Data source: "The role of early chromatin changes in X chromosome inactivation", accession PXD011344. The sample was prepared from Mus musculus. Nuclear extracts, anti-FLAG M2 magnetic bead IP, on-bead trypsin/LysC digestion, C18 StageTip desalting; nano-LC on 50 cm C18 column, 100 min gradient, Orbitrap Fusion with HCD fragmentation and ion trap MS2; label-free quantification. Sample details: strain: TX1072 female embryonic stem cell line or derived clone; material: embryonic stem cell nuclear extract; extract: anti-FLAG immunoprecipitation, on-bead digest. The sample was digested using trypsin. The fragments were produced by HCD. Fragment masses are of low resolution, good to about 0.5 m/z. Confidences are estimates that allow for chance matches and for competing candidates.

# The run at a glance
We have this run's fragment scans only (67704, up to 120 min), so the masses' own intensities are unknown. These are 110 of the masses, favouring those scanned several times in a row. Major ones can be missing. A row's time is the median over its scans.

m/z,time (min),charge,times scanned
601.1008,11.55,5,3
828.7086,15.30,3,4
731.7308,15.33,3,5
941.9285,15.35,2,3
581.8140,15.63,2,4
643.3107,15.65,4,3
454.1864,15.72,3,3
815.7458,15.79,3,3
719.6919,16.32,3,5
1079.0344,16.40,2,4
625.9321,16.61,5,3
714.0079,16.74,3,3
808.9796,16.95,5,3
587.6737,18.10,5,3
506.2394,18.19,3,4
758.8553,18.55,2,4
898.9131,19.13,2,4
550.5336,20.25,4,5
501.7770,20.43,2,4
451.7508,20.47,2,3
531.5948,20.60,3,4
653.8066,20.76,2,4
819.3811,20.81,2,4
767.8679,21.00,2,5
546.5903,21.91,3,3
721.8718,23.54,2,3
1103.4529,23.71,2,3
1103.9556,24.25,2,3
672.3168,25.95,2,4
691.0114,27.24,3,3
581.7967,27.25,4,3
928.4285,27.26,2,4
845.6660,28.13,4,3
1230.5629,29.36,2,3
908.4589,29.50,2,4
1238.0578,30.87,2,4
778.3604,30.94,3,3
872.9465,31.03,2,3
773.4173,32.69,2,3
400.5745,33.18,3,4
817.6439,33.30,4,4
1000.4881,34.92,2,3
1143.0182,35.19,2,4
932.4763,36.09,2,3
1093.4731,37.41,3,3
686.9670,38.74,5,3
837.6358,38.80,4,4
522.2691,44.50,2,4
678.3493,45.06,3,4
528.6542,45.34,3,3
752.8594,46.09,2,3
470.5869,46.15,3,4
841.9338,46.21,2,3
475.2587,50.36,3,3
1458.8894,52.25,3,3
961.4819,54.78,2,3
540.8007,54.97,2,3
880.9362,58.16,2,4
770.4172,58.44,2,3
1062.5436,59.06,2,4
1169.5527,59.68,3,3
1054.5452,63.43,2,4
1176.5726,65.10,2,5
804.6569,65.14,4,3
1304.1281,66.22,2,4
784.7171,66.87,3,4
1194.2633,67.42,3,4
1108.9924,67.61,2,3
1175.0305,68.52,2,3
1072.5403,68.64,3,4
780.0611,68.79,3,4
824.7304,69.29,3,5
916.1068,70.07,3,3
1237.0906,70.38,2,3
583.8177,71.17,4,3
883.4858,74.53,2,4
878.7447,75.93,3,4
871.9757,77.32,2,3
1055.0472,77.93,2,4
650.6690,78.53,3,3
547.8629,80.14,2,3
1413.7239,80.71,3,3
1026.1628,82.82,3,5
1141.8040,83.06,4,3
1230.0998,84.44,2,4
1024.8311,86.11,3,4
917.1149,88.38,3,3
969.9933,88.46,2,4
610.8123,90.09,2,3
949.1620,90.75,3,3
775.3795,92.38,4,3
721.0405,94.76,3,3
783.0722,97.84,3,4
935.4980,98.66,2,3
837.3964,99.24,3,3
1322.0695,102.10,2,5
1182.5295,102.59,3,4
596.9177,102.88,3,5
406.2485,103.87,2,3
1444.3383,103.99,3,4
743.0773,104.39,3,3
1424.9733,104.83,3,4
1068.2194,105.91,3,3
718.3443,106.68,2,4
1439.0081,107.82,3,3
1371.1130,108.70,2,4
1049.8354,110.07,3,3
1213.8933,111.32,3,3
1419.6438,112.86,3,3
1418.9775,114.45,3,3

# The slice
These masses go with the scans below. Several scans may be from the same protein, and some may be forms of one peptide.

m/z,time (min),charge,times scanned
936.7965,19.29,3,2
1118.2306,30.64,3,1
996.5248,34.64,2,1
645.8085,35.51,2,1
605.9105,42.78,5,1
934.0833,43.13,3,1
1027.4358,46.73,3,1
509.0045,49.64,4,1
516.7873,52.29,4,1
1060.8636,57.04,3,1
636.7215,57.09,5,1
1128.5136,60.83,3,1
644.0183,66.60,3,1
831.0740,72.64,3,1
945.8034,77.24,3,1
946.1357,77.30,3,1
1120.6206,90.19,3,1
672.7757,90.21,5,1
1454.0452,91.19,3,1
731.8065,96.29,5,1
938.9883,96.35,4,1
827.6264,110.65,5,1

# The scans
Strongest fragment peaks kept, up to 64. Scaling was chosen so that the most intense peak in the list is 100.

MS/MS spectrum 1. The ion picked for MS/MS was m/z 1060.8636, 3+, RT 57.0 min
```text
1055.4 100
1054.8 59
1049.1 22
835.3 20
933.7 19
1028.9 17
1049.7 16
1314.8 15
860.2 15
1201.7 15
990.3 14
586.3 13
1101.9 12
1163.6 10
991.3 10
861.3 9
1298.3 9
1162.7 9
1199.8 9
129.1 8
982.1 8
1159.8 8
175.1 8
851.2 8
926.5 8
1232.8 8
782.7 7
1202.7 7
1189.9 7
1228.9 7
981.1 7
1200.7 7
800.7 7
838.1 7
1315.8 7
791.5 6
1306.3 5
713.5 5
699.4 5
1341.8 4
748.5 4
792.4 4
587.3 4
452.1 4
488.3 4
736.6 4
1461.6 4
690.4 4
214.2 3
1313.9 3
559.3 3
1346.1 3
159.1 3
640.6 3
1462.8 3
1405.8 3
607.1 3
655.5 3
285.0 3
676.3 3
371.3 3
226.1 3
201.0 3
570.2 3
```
ID: QLQEAHRDFGPSSQHFLSTSVQLPWQR as its M+1 isotope
Match probability: 0.55
Not ruled out: QLQEAHRDFGPSSQ(deam)HFLSTSVQLPWQR (confidence 0.20); something else (confidence 0.25)
The 1 Da shift has two readings: isotope or deamidation.
Protein: Utrophin (Utrn, E9Q6R7), if the peptide is right
Fragment assignments under the best match: 159.1 [imm W] | 175.1 [y1] | 214.2 [a2] | 570.2 [b5] | 586.3 [y4] | 587.3 [y4 13C] | 640.6 [b11²⁺] | 690.4 [b6-NH3] | 699.4 [y5] | 860.2 [b15²⁺] | 926.5 [y7] | 933.7 [b16²⁺] | 981.1 [b17-H2O²⁺] | 990.3 [b17²⁺] | 1054.8 [parent-H2O³⁺] | 1101.9 [y19²⁺] | 1201.7 [y10] | 1202.7 [y10 13C] | 1314.8 [y11] | 1315.8 [y11 13C] | 1346.1 [b24²⁺] | 1405.8 [y24²⁺]

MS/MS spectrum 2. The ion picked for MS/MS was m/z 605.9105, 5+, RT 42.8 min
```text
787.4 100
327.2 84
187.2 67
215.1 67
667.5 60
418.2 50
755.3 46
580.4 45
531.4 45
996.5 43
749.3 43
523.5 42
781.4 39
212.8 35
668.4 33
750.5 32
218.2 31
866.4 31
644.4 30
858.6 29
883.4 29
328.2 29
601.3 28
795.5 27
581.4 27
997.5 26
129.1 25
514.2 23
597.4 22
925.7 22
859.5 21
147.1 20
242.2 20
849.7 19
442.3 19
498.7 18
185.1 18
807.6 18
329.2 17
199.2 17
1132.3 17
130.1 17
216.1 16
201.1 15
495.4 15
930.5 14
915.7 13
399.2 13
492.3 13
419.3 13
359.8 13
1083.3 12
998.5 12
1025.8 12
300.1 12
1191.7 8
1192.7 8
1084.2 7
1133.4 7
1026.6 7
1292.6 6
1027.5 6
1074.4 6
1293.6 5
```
ID: RGLPVGSPPDSIVSPHHTSEDSELIAEAK
Match probability: 0.99
Protein: Utrophin (Utrn, E9Q6R7)
Fragment assignments: 129.1 [a1 or y1-H2O] | 147.1 [y1] | 201.1 [y2-NH3] | 212.8 [b4²⁺] | 218.2 [y2] | 327.2 [b3] | 418.2 [y4] | 419.3 [y4 13C] | 514.2 [y5-NH3] | 531.4 [y5] | 580.4 [b6] | 644.4 [y6] | 667.5 [b7] | 668.4 [b7 13C] | 787.4 [y22³⁺] | 858.6 [b17-H2O²⁺] | 925.7 [y17²⁺] | 1025.8 [y19²⁺] | 1083.3 [y20²⁺ or b21²⁺] | 1191.7 [b23²⁺ or y11] | 1292.6 [y12] | 1293.6 [y12 13C]

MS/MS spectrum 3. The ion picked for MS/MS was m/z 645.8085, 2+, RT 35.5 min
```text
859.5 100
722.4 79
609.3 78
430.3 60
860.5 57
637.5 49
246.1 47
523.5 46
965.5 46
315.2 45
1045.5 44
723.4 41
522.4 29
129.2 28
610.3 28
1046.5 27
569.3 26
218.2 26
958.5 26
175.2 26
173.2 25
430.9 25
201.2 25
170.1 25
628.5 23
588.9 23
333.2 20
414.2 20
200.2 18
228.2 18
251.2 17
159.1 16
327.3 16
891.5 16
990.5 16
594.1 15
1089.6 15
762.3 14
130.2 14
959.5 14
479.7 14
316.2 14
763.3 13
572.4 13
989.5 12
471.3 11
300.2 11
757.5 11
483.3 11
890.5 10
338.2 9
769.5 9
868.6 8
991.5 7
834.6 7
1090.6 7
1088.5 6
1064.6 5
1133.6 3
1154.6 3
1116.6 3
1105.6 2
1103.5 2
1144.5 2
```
ID: NMSVHLSPCFR
Match probability: 0.99
Protein: Small ribosomal subunit protein uS17 (Rps11, P62281)
Fragment assignments: 175.2 [y1] | 218.2 [a2] | 228.2 [b2-H2O] | 246.1 [b2] | 315.2 [b3-H2O] | 333.2 [b3] | 414.2 [b4-H2O] | 430.3 [y7²⁺] | 522.4 [y4] | 523.5 [y9²⁺] | 569.3 [b5] | 588.9 [y10²⁺] | 609.3 [y5] | 610.3 [y5 13C] | 722.4 [y6] | 723.4 [y6 13C] | 769.5 [b7] | 859.5 [y7] | 860.5 [y7 13C] | 958.5 [y8] | 959.5 [y8 13C] | 1045.5 [y9] | 1046.5 [y9 13C] | 1088.5 [a10] | 1116.6 [b10]

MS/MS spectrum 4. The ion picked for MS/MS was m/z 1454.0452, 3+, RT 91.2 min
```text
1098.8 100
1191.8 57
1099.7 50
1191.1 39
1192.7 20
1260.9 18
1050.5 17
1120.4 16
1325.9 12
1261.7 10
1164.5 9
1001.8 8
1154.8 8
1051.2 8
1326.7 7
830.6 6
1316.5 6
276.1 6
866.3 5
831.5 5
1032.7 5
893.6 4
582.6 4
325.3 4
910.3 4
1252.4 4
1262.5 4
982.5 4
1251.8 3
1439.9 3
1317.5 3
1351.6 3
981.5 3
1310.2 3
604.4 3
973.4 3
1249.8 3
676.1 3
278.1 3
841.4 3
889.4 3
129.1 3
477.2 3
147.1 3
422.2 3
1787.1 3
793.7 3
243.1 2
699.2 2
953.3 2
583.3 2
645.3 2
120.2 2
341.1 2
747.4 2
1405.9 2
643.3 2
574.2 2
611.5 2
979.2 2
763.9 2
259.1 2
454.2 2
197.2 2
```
ID: FQNSSVEDDDDVVFIEPVQ(deam)PPPSSAPLVADQRPITFTSSK
Match probability: 0.30
Not ruled out: FQNSSVEDDDDVVFIEPVQPPPSSAPLVADQ(deam)RPITFTSSK (confidence 0.25); FQNSSVEDDDDVVFIEPVQPPPSSAPLVADQRPITFTSSK as its M+1 isotope (confidence 0.10); something else (confidence 0.35)
Protein: Zinc finger MYM-type protein 2 (Zmym2, Q9CU65), if the peptide is right
Fragment assignments under the best match: 129.1 [y1-H2O] | 147.1 [y1] | 259.1 [b2-NH3] | 276.1 [b2] | 422.2 [y4] | 477.2 [b4] | 645.3 [b6-H2O] | 830.6 [y15²⁺] | 889.4 [b8-H2O] | 1001.8 [y19²⁺] | 1050.5 [y20²⁺] | 1098.8 [y21²⁺] | 1120.4 [b10-NH3] | 1164.5 [y10] | 1252.4 [b11] | 1260.9 [y24²⁺ or y35-NH3³⁺] | 1325.9 [y25²⁺] | 1351.6 [b12]

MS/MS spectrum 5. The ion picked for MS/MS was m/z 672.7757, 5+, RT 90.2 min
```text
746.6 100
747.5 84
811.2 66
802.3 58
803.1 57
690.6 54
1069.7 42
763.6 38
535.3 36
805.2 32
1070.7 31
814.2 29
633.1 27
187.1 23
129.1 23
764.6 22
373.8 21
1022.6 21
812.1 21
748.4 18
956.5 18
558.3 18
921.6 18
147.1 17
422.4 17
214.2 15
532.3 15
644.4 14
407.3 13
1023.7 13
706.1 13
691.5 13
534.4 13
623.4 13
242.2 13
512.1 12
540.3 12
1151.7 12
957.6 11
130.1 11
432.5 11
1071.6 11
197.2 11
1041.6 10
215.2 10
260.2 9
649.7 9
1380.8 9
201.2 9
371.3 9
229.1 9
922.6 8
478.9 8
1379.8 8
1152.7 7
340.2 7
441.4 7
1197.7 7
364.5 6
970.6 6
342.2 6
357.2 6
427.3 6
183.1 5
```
ID: TIRYPDPLIKVNDTIQIDLETGKITDFIK
Match probability: 0.99
Protein: Small ribosomal subunit protein eS4 (Rps4x, P62702)
Fragment assignments: 129.1 [y1-H2O] | 147.1 [y1] | 187.1 [a2] | 197.2 [b2-H2O] | 242.2 [y2-H2O] | 260.2 [y2] | 371.3 [b3] | 373.8 [b6²⁺] | 407.3 [y3] | 422.4 [b7²⁺] | 478.9 [b8²⁺] | 512.1 [y9²⁺] | 534.4 [b4] | 535.3 [b9²⁺ or y14-H2O³⁺] | 623.4 [y5] | 633.1 [y11²⁺] | 690.6 [y12²⁺] | 706.1 [b12²⁺] | 746.6 [b6] | 763.6 [b13²⁺] | 802.3 [y21³⁺] | 805.2 [b14-H2O²⁺] | 811.2 [y14²⁺] | 814.2 [b14²⁺] | 921.6 [y8] | 922.6 [y8 13C] | 956.5 [b8] | 957.6 [b8 13C] | 1022.6 [y9] | 1023.7 [y9 13C] | 1069.7 [b9] | 1070.7 [b9 13C] | 1151.7 [y10] | 1152.7 [y10 13C] | 1197.7 [b10] | 1379.8 [y12]

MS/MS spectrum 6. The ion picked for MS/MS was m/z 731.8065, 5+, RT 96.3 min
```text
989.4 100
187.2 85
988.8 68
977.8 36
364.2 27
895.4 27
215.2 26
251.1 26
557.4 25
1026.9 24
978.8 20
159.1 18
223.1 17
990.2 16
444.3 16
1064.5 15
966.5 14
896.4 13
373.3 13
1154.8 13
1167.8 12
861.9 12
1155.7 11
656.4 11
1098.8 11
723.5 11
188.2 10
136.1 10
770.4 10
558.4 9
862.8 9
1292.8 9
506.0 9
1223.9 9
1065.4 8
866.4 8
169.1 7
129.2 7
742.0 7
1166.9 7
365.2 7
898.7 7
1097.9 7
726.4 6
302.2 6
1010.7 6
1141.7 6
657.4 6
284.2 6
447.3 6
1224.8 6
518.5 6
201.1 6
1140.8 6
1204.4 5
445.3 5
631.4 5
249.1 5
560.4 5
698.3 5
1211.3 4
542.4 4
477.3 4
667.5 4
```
ID: TLSYLLPAIVHINHQPFLERGDGPICLVLAPTR as its M+1 isotope
Match probability: 0.60
Not ruled out: TLSYLLPAIVHIN(deam)HQPFLERGDGPICLVLAPTR (confidence 0.15); TLSYLLPAIVHINHQ(deam)PFLERGDGPICLVLAPTR (confidence 0.10); something else (confidence 0.15)
Protein: Probable ATP-dependent RNA helicase DDX5 (Ddx5, Q61656)
Fragment assignments under the best match: 136.1 [imm Y] | 187.2 [a2] | 215.2 [b2] | 284.2 [b3-H2O] | 302.2 [b3] | 373.3 [y3] | 444.3 [y4] | 445.3 [y4 13C] | 447.3 [b4-H2O] | 557.4 [y5] | 558.4 [y5 13C] | 560.4 [b5-H2O] | 656.4 [y6] | 657.4 [y6 13C] | 861.9 [y23³⁺] | 977.8 [y18²⁺] | 988.8 [y27³⁺] | 1223.9 [y22²⁺]

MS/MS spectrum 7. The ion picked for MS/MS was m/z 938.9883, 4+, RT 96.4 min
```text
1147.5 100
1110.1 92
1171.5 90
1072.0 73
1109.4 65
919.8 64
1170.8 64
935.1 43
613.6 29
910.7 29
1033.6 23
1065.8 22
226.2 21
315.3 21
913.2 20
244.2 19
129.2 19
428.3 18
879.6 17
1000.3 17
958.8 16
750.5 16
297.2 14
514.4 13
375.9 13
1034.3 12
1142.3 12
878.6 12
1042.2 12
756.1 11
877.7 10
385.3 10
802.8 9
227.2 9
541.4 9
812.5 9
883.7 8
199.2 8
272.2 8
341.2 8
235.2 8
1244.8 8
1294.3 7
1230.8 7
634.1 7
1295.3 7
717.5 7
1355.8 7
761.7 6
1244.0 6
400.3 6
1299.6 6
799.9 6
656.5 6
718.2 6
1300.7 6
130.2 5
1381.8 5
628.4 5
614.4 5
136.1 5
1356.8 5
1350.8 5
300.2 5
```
ID: DKAILDIERPDLMIYEPHFTYSLLEHVELPR
Match probability: 0.99
Protein: Dematin (Dmtn, Q9WV69)
Fragment assignments: 136.1 [imm Y] | 226.2 [b2-H2O] | 244.2 [b2] | 272.2 [y2] | 297.2 [b3-H2O] | 315.3 [b3] | 375.9 [y6²⁺] | 385.3 [y3] | 400.3 [a4] | 428.3 [b4] | 514.4 [y4] | 541.4 [b5] | 613.6 [y5 or y15³⁺] | 628.4 [a6] | 634.1 [b11²⁺] | 656.5 [b6] | 750.5 [y6] | 756.1 [b13²⁺] | 802.8 [y13²⁺] | 812.5 [b14²⁺] | 879.6 [y7] | 883.7 [b22³⁺] | 910.7 [y15-H2O²⁺] | 919.8 [y15²⁺] | 958.8 [b16²⁺] | 1033.6 [y25³⁺] | 1065.8 [y17²⁺] | 1072.0 [y26³⁺] | 1109.4 [y27³⁺] | 1170.8 [y29³⁺] | 1355.8 [y11] | 1356.8 [y11 13C]

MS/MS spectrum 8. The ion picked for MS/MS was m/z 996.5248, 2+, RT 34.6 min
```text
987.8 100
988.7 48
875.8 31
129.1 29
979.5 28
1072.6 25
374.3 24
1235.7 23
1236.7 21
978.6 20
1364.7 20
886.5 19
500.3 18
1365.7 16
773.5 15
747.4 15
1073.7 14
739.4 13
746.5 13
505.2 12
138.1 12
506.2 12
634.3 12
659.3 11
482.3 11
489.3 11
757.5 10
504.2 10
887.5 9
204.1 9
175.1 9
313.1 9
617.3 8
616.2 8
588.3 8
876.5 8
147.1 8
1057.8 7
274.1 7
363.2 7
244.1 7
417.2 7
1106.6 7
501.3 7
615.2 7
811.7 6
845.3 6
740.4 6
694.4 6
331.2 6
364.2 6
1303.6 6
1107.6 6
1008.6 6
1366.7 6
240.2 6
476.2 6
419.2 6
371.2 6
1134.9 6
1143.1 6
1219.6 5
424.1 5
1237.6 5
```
ID: ELKEKEYSVLNAVDQAR
Match probability: 0.99
Protein: Utrophin (Utrn, E9Q6R7)
Fragment assignments: 175.1 [y1] | 371.2 [b3] | 374.3 [y3] | 482.3 [b4-H2O] | 489.3 [y4] | 500.3 [b4] | 501.3 [b4 13C] | 588.3 [y5] | 659.3 [y6] | 739.4 [b6-H2O] | 747.4 [y13²⁺] | 757.5 [b6] | 773.5 [y7] | 875.8 [y15²⁺] | 886.5 [y8] | 887.5 [y8 13C] | 987.8 [parent-H2O²⁺] | 1072.6 [y10] | 1073.7 [y10 13C] | 1106.6 [b9] | 1219.6 [b10] | 1235.7 [y11] | 1236.7 [y11 13C] | 1364.7 [y12] | 1365.7 [y12 13C]

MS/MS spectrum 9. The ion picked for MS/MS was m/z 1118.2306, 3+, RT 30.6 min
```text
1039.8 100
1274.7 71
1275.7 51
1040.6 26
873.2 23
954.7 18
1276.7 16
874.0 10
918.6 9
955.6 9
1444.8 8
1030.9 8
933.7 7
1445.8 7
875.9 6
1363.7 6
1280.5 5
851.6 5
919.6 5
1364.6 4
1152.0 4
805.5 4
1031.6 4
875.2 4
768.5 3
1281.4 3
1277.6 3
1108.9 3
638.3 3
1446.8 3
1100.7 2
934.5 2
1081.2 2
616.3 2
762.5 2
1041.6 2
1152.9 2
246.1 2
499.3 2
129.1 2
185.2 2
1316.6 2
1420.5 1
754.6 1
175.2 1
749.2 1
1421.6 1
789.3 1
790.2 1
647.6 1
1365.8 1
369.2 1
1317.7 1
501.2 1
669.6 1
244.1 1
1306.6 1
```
ID: VPLGSSSSSANSVTSPSSNVTAGTSQRSPGLIYR as its M+1 isotope
Match probability: 0.35
Not ruled out: something else (confidence 0.65)
Protein: Nhs protein (Nhs, B7ZWM3), if the peptide is right
Fragment assignments: 805.5 [y7] | 1039.8 [y20²⁺] | 1274.7 [b14]

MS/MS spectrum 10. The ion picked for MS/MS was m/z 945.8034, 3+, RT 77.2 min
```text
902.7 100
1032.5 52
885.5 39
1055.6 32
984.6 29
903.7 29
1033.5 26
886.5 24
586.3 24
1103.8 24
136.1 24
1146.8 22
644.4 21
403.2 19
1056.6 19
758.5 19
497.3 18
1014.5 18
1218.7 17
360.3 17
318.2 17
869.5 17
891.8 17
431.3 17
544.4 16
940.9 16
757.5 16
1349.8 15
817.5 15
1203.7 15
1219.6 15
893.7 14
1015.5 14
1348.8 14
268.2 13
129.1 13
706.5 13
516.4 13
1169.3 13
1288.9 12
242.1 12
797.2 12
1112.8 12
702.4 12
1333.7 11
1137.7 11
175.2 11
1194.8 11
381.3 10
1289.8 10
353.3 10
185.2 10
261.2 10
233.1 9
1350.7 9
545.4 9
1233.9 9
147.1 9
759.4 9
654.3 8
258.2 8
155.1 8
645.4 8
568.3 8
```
ID: YPGIISADSQPGGGTTDYAVQIFHAAAK
Match probability: 0.99
Protein: L-threonine 3-dehydrogenase, mitochondrial (Tdh, Q8K3F7)
Fragment assignments: 129.1 [y1-H2O] | 136.1 [imm Y] | 147.1 [y1] | 233.1 [a2] | 261.2 [b2] | 318.2 [b3] | 360.3 [y4] | 403.2 [a4] | 431.3 [b4] | 497.3 [y5] | 516.4 [a5] | 544.4 [b5] | 644.4 [y6] | 645.4 [y6 13C] | 702.4 [b7] | 757.5 [y7] | 797.2 [y15²⁺] | 817.5 [b8] | 885.5 [y8] | 886.5 [y8 13C] | 891.8 [y27³⁺] | 902.7 [y18²⁺] | 984.6 [y9] | 1014.5 [b10-H2O] | 1032.5 [b10] | 1033.5 [b10 13C] | 1055.6 [y10] | 1056.6 [y10 13C] | 1137.7 [y23-H2O²⁺] | 1146.8 [y23²⁺] | 1218.7 [y11] | 1219.6 [y11 13C] | 1333.7 [y12]

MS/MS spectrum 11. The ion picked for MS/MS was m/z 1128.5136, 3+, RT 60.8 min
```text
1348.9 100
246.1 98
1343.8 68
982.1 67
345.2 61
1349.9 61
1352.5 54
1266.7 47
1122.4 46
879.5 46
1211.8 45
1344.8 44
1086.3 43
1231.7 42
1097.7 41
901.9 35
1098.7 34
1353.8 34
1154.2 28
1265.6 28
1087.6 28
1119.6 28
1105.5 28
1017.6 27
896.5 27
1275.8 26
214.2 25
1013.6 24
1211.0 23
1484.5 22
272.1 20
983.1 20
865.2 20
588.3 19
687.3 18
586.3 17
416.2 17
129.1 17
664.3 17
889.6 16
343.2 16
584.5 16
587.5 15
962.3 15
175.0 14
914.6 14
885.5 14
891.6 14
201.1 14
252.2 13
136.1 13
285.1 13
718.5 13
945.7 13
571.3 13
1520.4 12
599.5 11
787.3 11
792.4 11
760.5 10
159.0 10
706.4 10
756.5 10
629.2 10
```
ID: MNVAGDVFQN(deam)GESAPHHNPDSWISQSASFPR
Match probability: 0.55
Not ruled out: MNVAGDVFQNGESAPHHNPDSWISQSASFPR as its M+1 isotope (confidence 0.25); MNVAGDVFQ(deam)NGESAPHHNPDSWISQSASFPR (confidence 0.10); something else (confidence 0.10)
Protein: Zinc finger MYM-type protein 2 (Zmym2, Q9CU65)
Fragment assignments under the best match: 159.0 [imm W] | 175.0 [y1] | 246.1 [b2] | 272.1 [y2] | 345.2 [b3] | 416.2 [b4] | 571.3 [b6-NH3 or y15-H2O³⁺] | 588.3 [b6] | 664.3 [y6] | 687.3 [b7] | 792.4 [y7] | 865.2 [y15²⁺] | 879.5 [y8] | 982.1 [y17²⁺] | 1017.6 [y18²⁺] | 1122.4 [parent-H2O³⁺] | 1154.2 [y21²⁺] | 1211.8 [y22²⁺] | 1265.6 [y11] | 1275.8 [y23²⁺] | 1348.9 [y24²⁺] | 1520.4 [y28²⁺]

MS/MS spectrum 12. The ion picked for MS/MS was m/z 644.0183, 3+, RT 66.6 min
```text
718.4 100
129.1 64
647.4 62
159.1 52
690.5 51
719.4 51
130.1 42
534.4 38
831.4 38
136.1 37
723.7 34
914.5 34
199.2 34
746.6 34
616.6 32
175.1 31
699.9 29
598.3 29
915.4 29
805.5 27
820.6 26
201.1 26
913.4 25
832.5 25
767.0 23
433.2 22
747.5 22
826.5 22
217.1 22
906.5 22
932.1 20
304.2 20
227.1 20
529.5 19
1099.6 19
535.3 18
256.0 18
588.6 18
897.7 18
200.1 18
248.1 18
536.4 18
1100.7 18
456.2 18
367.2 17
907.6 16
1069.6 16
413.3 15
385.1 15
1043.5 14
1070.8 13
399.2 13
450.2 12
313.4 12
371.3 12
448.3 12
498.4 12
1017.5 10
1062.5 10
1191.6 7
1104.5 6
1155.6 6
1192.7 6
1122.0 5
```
ID: KQLQQLSSWLALTEER
Match probability: 0.99
Protein: Utrophin (Utrn, E9Q6R7)
Fragment assignments: 129.1 [b2²⁺] | 159.1 [imm W] | 175.1 [y1] | 217.1 [y3²⁺] | 304.2 [y2] | 433.2 [y3] | 448.3 [b8-H2O²⁺] | 498.4 [b4] | 534.4 [y4] | 535.3 [y4 13C] | 647.4 [y5] | 718.4 [y6] | 719.4 [y6 13C] | 826.5 [b7] | 831.4 [y7] | 832.5 [y7 13C] | 913.4 [b8] | 1017.5 [y8] | 1099.6 [b9] | 1104.5 [y9] | 1191.6 [y10] | 1192.7 [y10 13C]

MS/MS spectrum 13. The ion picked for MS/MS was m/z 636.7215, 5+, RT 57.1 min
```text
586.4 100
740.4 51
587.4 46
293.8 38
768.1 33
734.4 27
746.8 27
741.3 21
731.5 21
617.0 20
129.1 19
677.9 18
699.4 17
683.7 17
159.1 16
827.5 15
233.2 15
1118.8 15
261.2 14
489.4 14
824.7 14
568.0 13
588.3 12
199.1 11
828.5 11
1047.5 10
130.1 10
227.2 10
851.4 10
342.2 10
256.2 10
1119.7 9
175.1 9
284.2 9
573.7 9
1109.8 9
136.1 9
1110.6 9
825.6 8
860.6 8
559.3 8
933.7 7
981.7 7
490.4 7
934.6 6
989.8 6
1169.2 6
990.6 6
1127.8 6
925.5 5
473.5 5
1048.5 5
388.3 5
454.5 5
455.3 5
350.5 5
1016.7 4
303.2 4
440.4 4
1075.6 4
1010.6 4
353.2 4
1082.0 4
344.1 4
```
ID: QLQEAHRDFGPSSQHFLSTSVQLPWQR
Match probability: 0.99
Protein: Utrophin (Utrn, E9Q6R7)
Fragment assignments: 159.1 [imm W] | 175.1 [y1] | 293.8 [y4²⁺] | 303.2 [y2] | 342.2 [a3] | 350.5 [y5²⁺] | 353.2 [b3-NH3] | 489.4 [y3] | 586.4 [y4] | 587.4 [y4 13C] | 699.4 [y5] | 731.5 [y12²⁺] | 827.5 [y6] | 933.7 [b16²⁺] | 1118.8 [b20-H2O²⁺] | 1127.8 [b20²⁺]

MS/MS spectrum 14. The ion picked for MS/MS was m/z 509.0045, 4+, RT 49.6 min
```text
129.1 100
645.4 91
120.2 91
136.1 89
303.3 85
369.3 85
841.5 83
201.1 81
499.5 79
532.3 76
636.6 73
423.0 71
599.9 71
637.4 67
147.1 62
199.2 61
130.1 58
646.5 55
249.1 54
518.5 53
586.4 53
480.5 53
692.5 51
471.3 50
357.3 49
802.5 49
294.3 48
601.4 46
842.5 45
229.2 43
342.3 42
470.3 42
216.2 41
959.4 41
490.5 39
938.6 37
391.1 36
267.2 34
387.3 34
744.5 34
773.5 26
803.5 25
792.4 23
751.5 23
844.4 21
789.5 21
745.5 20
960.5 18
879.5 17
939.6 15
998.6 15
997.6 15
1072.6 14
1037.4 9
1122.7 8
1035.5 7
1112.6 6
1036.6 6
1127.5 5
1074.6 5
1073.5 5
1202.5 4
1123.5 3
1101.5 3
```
ID: FEKDIQAEIDAHNDIFK
Match probability: 0.99
Protein: a variant or close relative of Utrophin (Utrn, E9Q6R7)
Fragment assignments: 120.2 [imm F] | 129.1 [y1-H2O] | 147.1 [y1] | 249.1 [a2] | 294.3 [y2] | 387.3 [y6²⁺ or b3-H2O] | 480.5 [y8²⁺] | 586.4 [y15³⁺ or b10-H2O²⁺] | 601.4 [y10²⁺] | 636.6 [y5 or y11²⁺] | 773.5 [y6] | 844.4 [y7] | 959.4 [y8] | 960.5 [y8 13C] | 1072.6 [y9] | 1073.5 [y9 13C] | 1074.6 [b9]

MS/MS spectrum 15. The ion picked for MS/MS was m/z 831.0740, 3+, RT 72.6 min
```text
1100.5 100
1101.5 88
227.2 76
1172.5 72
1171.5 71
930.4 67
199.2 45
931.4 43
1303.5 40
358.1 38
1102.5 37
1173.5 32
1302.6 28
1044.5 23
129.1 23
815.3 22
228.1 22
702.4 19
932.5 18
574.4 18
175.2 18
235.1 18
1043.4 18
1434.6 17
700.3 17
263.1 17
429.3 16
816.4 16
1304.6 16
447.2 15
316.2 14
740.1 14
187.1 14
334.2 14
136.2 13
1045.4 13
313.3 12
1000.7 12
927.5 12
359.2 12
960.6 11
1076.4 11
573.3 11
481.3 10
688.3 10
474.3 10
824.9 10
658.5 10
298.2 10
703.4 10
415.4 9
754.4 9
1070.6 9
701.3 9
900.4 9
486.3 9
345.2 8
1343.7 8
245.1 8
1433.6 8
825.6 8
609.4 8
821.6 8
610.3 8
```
ID: LRDLQGAMDDLDADMKEVEAVR as its M+1 isotope
Match probability: 0.99
Protein: Utrophin (Utrn, E9Q6R7)
Fragment assignments: 175.2 [y1] | 345.2 [y3] | 474.3 [y4] | 481.3 [b4-NH3 or y8²⁺] | 573.3 [y5] | 574.4 [y10²⁺] | 609.4 [b5-NH3] | 688.3 [y12²⁺] | 702.4 [y6] | 703.4 [y6 13C] | 740.1 [b20³⁺] | 754.4 [b7] | 821.6 [b15-H2O²⁺] | 824.9 [parent-H2O³⁺] | 1000.7 [b9 or b18-NH3²⁺] | 1076.4 [y9] | 1100.5 [b20-H2O²⁺ or b20-NH3²⁺] | 1343.7 [b12]

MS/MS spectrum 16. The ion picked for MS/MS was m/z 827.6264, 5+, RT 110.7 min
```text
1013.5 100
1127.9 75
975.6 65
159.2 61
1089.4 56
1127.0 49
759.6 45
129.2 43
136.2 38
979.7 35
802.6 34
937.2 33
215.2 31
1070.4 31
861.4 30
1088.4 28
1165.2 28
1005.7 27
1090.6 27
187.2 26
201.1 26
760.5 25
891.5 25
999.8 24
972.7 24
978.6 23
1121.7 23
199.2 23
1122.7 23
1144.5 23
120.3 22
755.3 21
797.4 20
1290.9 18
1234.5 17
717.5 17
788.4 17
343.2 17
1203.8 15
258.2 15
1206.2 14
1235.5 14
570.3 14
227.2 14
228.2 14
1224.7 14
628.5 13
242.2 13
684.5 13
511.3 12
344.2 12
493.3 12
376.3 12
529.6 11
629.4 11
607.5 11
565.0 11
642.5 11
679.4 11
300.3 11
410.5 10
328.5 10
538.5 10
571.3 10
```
ID: ELGQTLIDGGILDDIISEKLEAFNSRYEELSHLAESK as its M+1 isotope
Match probability: 0.90
Protein: Utrophin (Utrn, E9Q6R7)
Fragment assignments: 120.3 [imm F] | 129.2 [y1-H2O] | 136.2 [imm Y] | 215.2 [a2] | 300.3 [b3] | 511.3 [b5-H2O] | 642.5 [b6] | 684.5 [y6] | 755.3 [b7] | 937.2 [y24³⁺] | 975.6 [y25³⁺] | 1005.7 [y17²⁺] | 1013.5 [y9] | 1127.0 [b21²⁺ or y30³⁺] | 1234.5 [y21²⁺ or b33³⁺] | 1290.9 [y22²⁺]

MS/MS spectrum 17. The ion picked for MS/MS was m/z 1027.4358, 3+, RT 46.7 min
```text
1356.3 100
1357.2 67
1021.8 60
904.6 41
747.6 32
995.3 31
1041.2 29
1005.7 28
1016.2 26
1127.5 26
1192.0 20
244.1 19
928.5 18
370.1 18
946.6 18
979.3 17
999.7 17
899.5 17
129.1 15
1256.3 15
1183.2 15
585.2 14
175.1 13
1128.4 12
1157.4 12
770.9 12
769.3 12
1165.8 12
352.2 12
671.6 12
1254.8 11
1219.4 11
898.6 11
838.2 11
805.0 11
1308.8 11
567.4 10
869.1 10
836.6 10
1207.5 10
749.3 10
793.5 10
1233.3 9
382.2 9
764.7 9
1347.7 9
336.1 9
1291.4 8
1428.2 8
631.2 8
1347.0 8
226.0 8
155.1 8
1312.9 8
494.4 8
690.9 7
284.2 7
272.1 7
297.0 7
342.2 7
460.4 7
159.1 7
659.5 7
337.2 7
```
ID: GPAGSPCEEGDDVEEDGTSDLRDEASSVTR
Match probability: 0.90
Protein: Zinc finger CCCH domain-containing protein 18 (Zc3h18, Q0P678)
Fragment assignments: 155.1 [b2] | 175.1 [y1] | 226.0 [b3] | 342.2 [a5] | 352.2 [b5-H2O] | 370.1 [b5] | 567.4 [y10²⁺] | 747.6 [y14²⁺] | 749.3 [y7] | 805.0 [y15²⁺] | 904.6 [y25³⁺] | 1021.8 [parent-H2O³⁺] | 1041.2 [y19²⁺] | 1192.0 [y22²⁺] | 1256.3 [y23²⁺] | 1356.3 [y25²⁺] | 1428.2 [y27²⁺]

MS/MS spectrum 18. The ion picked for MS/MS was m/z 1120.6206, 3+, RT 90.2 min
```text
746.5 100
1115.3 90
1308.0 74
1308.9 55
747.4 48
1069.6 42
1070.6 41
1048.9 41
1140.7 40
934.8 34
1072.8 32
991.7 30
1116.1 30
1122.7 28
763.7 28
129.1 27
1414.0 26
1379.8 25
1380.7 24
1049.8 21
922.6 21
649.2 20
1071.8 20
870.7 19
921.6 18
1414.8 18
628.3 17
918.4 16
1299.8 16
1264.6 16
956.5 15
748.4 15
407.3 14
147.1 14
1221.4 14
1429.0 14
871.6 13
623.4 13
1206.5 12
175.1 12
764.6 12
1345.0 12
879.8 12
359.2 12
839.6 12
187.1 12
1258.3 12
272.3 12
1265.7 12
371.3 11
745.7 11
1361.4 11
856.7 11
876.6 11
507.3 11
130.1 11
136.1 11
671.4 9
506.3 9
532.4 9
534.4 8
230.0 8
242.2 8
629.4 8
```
Same neutral mass as scan 5, in a different charge state and at about the same time. Shared peaks include that scan's b8, b9, b13²⁺, y1, y3, y5, y8 and y12.
ID: TIRYPDPLIKVNDTIQIDLETGKITDFIK
Match probability: 0.99
Protein: Small ribosomal subunit protein eS4 (Rps4x, P62702)
Fragment assignments: 129.1 [y1-H2O] | 136.1 [imm Y] | 147.1 [y1] | 242.2 [y2-H2O] | 371.3 [b3] | 407.3 [y3] | 534.4 [b4] | 623.4 [y5] | 649.2 [b11²⁺] | 746.5 [b6] | 747.4 [b6 13C] | 763.7 [b13²⁺] | 870.7 [b15²⁺] | 918.4 [y16²⁺] | 921.6 [y8] | 934.8 [b16²⁺] | 956.5 [b8] | 1048.9 [b18²⁺] | 1069.6 [b9] | 1264.6 [y11] | 1265.7 [y11 13C] | 1308.0 [y23²⁺] | 1379.8 [y12] | 1380.7 [y12 13C] | 1414.0 [y25²⁺]

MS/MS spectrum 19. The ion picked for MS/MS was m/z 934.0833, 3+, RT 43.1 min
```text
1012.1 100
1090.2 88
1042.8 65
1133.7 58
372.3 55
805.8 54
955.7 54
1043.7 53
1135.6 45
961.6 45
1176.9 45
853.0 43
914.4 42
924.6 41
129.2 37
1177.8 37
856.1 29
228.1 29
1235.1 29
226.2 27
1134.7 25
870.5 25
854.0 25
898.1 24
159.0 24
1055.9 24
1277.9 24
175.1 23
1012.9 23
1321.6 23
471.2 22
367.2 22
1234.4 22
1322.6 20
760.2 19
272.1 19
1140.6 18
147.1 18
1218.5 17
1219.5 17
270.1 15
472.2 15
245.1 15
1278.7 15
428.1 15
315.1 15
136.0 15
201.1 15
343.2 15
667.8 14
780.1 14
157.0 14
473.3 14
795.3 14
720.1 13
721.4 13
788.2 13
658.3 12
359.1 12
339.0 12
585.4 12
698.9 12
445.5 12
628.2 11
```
ID: ASSSDSSGVIDLTMDDEESGTTQDPKK
Match probability: 0.99
Protein: Activating transcription factor 7-interacting protein 1 (Atf7ip, Q7TT18)
Fragment assignments: 129.2 [y1-H2O] | 147.1 [y1] | 159.0 [b2] | 228.1 [b3-H2O] | 315.1 [b4-H2O] | 372.3 [y3] | 760.2 [b9-H2O] | 856.1 [b17²⁺] | 898.1 [y16²⁺] | 955.7 [y17²⁺] | 961.6 [y9] | 1012.1 [y18²⁺] | 1042.8 [b21²⁺] | 1090.2 [y20²⁺] | 1133.7 [y21²⁺] | 1176.9 [y22²⁺] | 1234.4 [y23²⁺] | 1277.9 [y24²⁺] | 1321.6 [y25²⁺]

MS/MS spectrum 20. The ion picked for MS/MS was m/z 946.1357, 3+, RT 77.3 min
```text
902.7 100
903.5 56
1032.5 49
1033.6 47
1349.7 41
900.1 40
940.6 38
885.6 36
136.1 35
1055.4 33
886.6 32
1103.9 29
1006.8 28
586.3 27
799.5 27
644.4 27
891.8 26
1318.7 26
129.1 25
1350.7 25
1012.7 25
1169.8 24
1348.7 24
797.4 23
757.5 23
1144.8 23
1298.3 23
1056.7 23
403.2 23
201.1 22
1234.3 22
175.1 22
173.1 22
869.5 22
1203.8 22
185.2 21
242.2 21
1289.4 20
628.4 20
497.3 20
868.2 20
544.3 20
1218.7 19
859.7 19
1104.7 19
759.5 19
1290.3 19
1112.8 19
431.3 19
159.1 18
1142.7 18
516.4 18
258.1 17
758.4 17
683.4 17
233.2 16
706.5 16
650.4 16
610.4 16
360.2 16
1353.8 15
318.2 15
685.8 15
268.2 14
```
ID: YPGIISADSQPGGGTTDYAVQIFHAAAK as its M+1 isotope
Match probability: 0.75
Not ruled out: YPGIISADSQ(deam)PGGGTTDYAVQIFHAAAK (confidence 0.05); something else (confidence 0.20)
Protein: L-threonine 3-dehydrogenase, mitochondrial (Tdh, Q8K3F7), if the peptide is right
Fragment assignments under the best match: 129.1 [y1-H2O] | 136.1 [imm Y] | 201.1 [y2-NH3] | 233.2 [a2] | 318.2 [b3] | 360.2 [y4] | 403.2 [a4] | 431.3 [b4] | 497.3 [y5] | 516.4 [a5] | 544.3 [b5] | 644.4 [y6] | 757.5 [y7] | 799.5 [b8-H2O] | 885.6 [y8] | 891.8 [y27³⁺] | 902.7 [y18²⁺] | 1032.5 [b10] | 1055.4 [y10] | 1218.7 [y11]

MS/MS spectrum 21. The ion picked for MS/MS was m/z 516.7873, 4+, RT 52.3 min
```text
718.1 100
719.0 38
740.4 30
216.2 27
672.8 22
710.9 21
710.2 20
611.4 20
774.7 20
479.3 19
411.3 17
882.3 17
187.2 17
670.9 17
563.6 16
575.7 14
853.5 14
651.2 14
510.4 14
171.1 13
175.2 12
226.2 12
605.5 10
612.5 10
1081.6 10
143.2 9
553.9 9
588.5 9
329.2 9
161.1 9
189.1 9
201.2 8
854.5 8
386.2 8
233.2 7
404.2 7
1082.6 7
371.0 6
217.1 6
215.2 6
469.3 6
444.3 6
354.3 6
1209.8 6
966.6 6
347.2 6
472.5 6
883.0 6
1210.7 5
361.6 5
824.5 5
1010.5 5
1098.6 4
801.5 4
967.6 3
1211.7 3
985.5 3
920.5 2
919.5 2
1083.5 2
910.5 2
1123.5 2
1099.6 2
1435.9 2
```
ID: LGMSQIPQKDLLETVHVR
Match probability: 0.99
Protein: Utrophin (Utrn, E9Q6R7)
Fragment assignments: 143.2 [a2] | 171.1 [b2] | 175.2 [y1] | 371.0 [y6²⁺] | 411.3 [y3] | 479.3 [y12³⁺] | 510.4 [y4] | 588.5 [y15³⁺] | 605.5 [y10²⁺] | 611.4 [y5] | 612.5 [y5 13C] | 651.2 [y17³⁺] | 718.1 [y12²⁺] | 740.4 [y6] | 774.7 [y13²⁺] | 853.5 [y7] | 854.5 [y7 13C] | 882.3 [y15²⁺] | 966.6 [y8] | 967.6 [y8 13C] | 1081.6 [y9] | 1082.6 [y9 13C] | 1098.6 [b10] | 1099.6 [b10 13C] | 1209.8 [y10] | 1210.7 [y10 13C] | 1435.9 [b13-H2O]

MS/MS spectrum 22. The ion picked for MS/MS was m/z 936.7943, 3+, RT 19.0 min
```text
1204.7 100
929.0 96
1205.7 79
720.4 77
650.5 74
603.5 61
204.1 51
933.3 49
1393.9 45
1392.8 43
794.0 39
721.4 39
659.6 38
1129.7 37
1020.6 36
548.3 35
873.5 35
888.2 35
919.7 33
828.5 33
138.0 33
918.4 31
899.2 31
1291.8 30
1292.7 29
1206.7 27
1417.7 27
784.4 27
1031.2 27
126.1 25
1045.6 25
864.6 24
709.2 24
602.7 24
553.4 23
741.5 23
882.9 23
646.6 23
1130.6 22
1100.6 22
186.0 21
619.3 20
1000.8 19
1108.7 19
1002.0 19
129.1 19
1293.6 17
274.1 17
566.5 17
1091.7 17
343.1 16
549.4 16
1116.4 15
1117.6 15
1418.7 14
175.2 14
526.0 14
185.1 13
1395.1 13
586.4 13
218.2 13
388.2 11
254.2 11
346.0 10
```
ID: SRVPLGSSSSSANSVTSPSSNVTAGTSQR
Match probability: 0.99
Protein: Nhs protein (Nhs, B7ZWM3)
Fragment assignments: 175.2 [y1] | 548.3 [y5] | 549.4 [y5 13C] | 553.4 [b5] | 619.3 [y6] | 646.6 [y13²⁺] | 650.5 [b14-H2O²⁺] | 659.6 [b14²⁺] | 709.2 [b15²⁺] | 720.4 [y7] | 721.4 [y7 13C] | 784.4 [b8] | 794.0 [b17-H2O²⁺] | 882.9 [y18²⁺] | 1020.6 [y10] | 1045.6 [b11] | 1204.7 [y12] | 1205.7 [y12 13C] | 1291.8 [y13] | 1292.7 [y13 13C] | 1392.8 [y14] | 1393.9 [y14 13C]

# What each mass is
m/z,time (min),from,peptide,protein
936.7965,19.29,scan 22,SRVPLGSSSSSANSVTSPSSNVTAGTSQR,Nhs
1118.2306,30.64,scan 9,VPLGSSSSSANSVTSPSSNVTAGTSQRSPGLIYR as its M+1 isotope (only a guess),"Nhs, if the peptide is right"
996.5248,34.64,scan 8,ELKEKEYSVLNAVDQAR,Utrn
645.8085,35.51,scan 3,NMSVHLSPCFR,Rps11
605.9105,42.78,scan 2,RGLPVGSPPDSIVSPHHTSEDSELIAEAK,Utrn
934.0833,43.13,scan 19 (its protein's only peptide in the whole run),ASSSDSSGVIDLTMDDEESGTTQDPKK,Atf7ip (rests on one peptide)
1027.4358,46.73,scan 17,GPAGSPCEEGDDVEEDGTSDLRDEASSVTR,Zc3h18
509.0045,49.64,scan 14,FEKDIQAEIDAHNDIFK,a variant or close relative of Utrn
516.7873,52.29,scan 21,LGMSQIPQKDLLETVHVR,Utrn
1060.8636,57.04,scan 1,QLQEAHRDFGPSSQHFLSTSVQLPWQR as its M+1 isotope (uncertain),"Utrn, if the peptide is right"
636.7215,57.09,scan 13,QLQEAHRDFGPSSQHFLSTSVQLPWQR,Utrn
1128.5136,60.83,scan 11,MNVAGDVFQN(deam)GESAPHHNPDSWISQSASFPR (modification uncertain),Zmym2
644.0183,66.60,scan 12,KQLQQLSSWLALTEER,Utrn
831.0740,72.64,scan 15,LRDLQGAMDDLDADMKEVEAVR as its M+1 isotope,Utrn
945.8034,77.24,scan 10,YPGIISADSQPGGGTTDYAVQIFHAAAK,Tdh
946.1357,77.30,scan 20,YPGIISADSQPGGGTTDYAVQIFHAAAK as its M+1 isotope (uncertain),"Tdh, if the peptide is right"
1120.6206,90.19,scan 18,TIRYPDPLIKVNDTIQIDLETGKITDFIK,Rps4x
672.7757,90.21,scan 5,TIRYPDPLIKVNDTIQIDLETGKITDFIK,Rps4x
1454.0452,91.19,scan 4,FQNSSVEDDDDVVFIEPVQ(deam)PPPSSAPLVADQRPITFTSSK (only a guess),"Zmym2, if the peptide is right"
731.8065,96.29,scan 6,TLSYLLPAIVHINHQPFLERGDGPICLVLAPTR as its M+1 isotope (modification uncertain),Ddx5
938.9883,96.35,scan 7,DKAILDIERPDLMIYEPHFTYSLLEHVELPR,Dmtn
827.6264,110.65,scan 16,ELGQTLIDGGILDDIISEKLEAFNSRYEELSHLAESK as its M+1 isotope,Utrn

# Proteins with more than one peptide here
- Scans 2, 8, 12, 13, 14, 15, 16 and 21: 8 peptides of Utrophin (Utrn, E9Q6R7) or of its close relatives. Scan 1 may belong here too.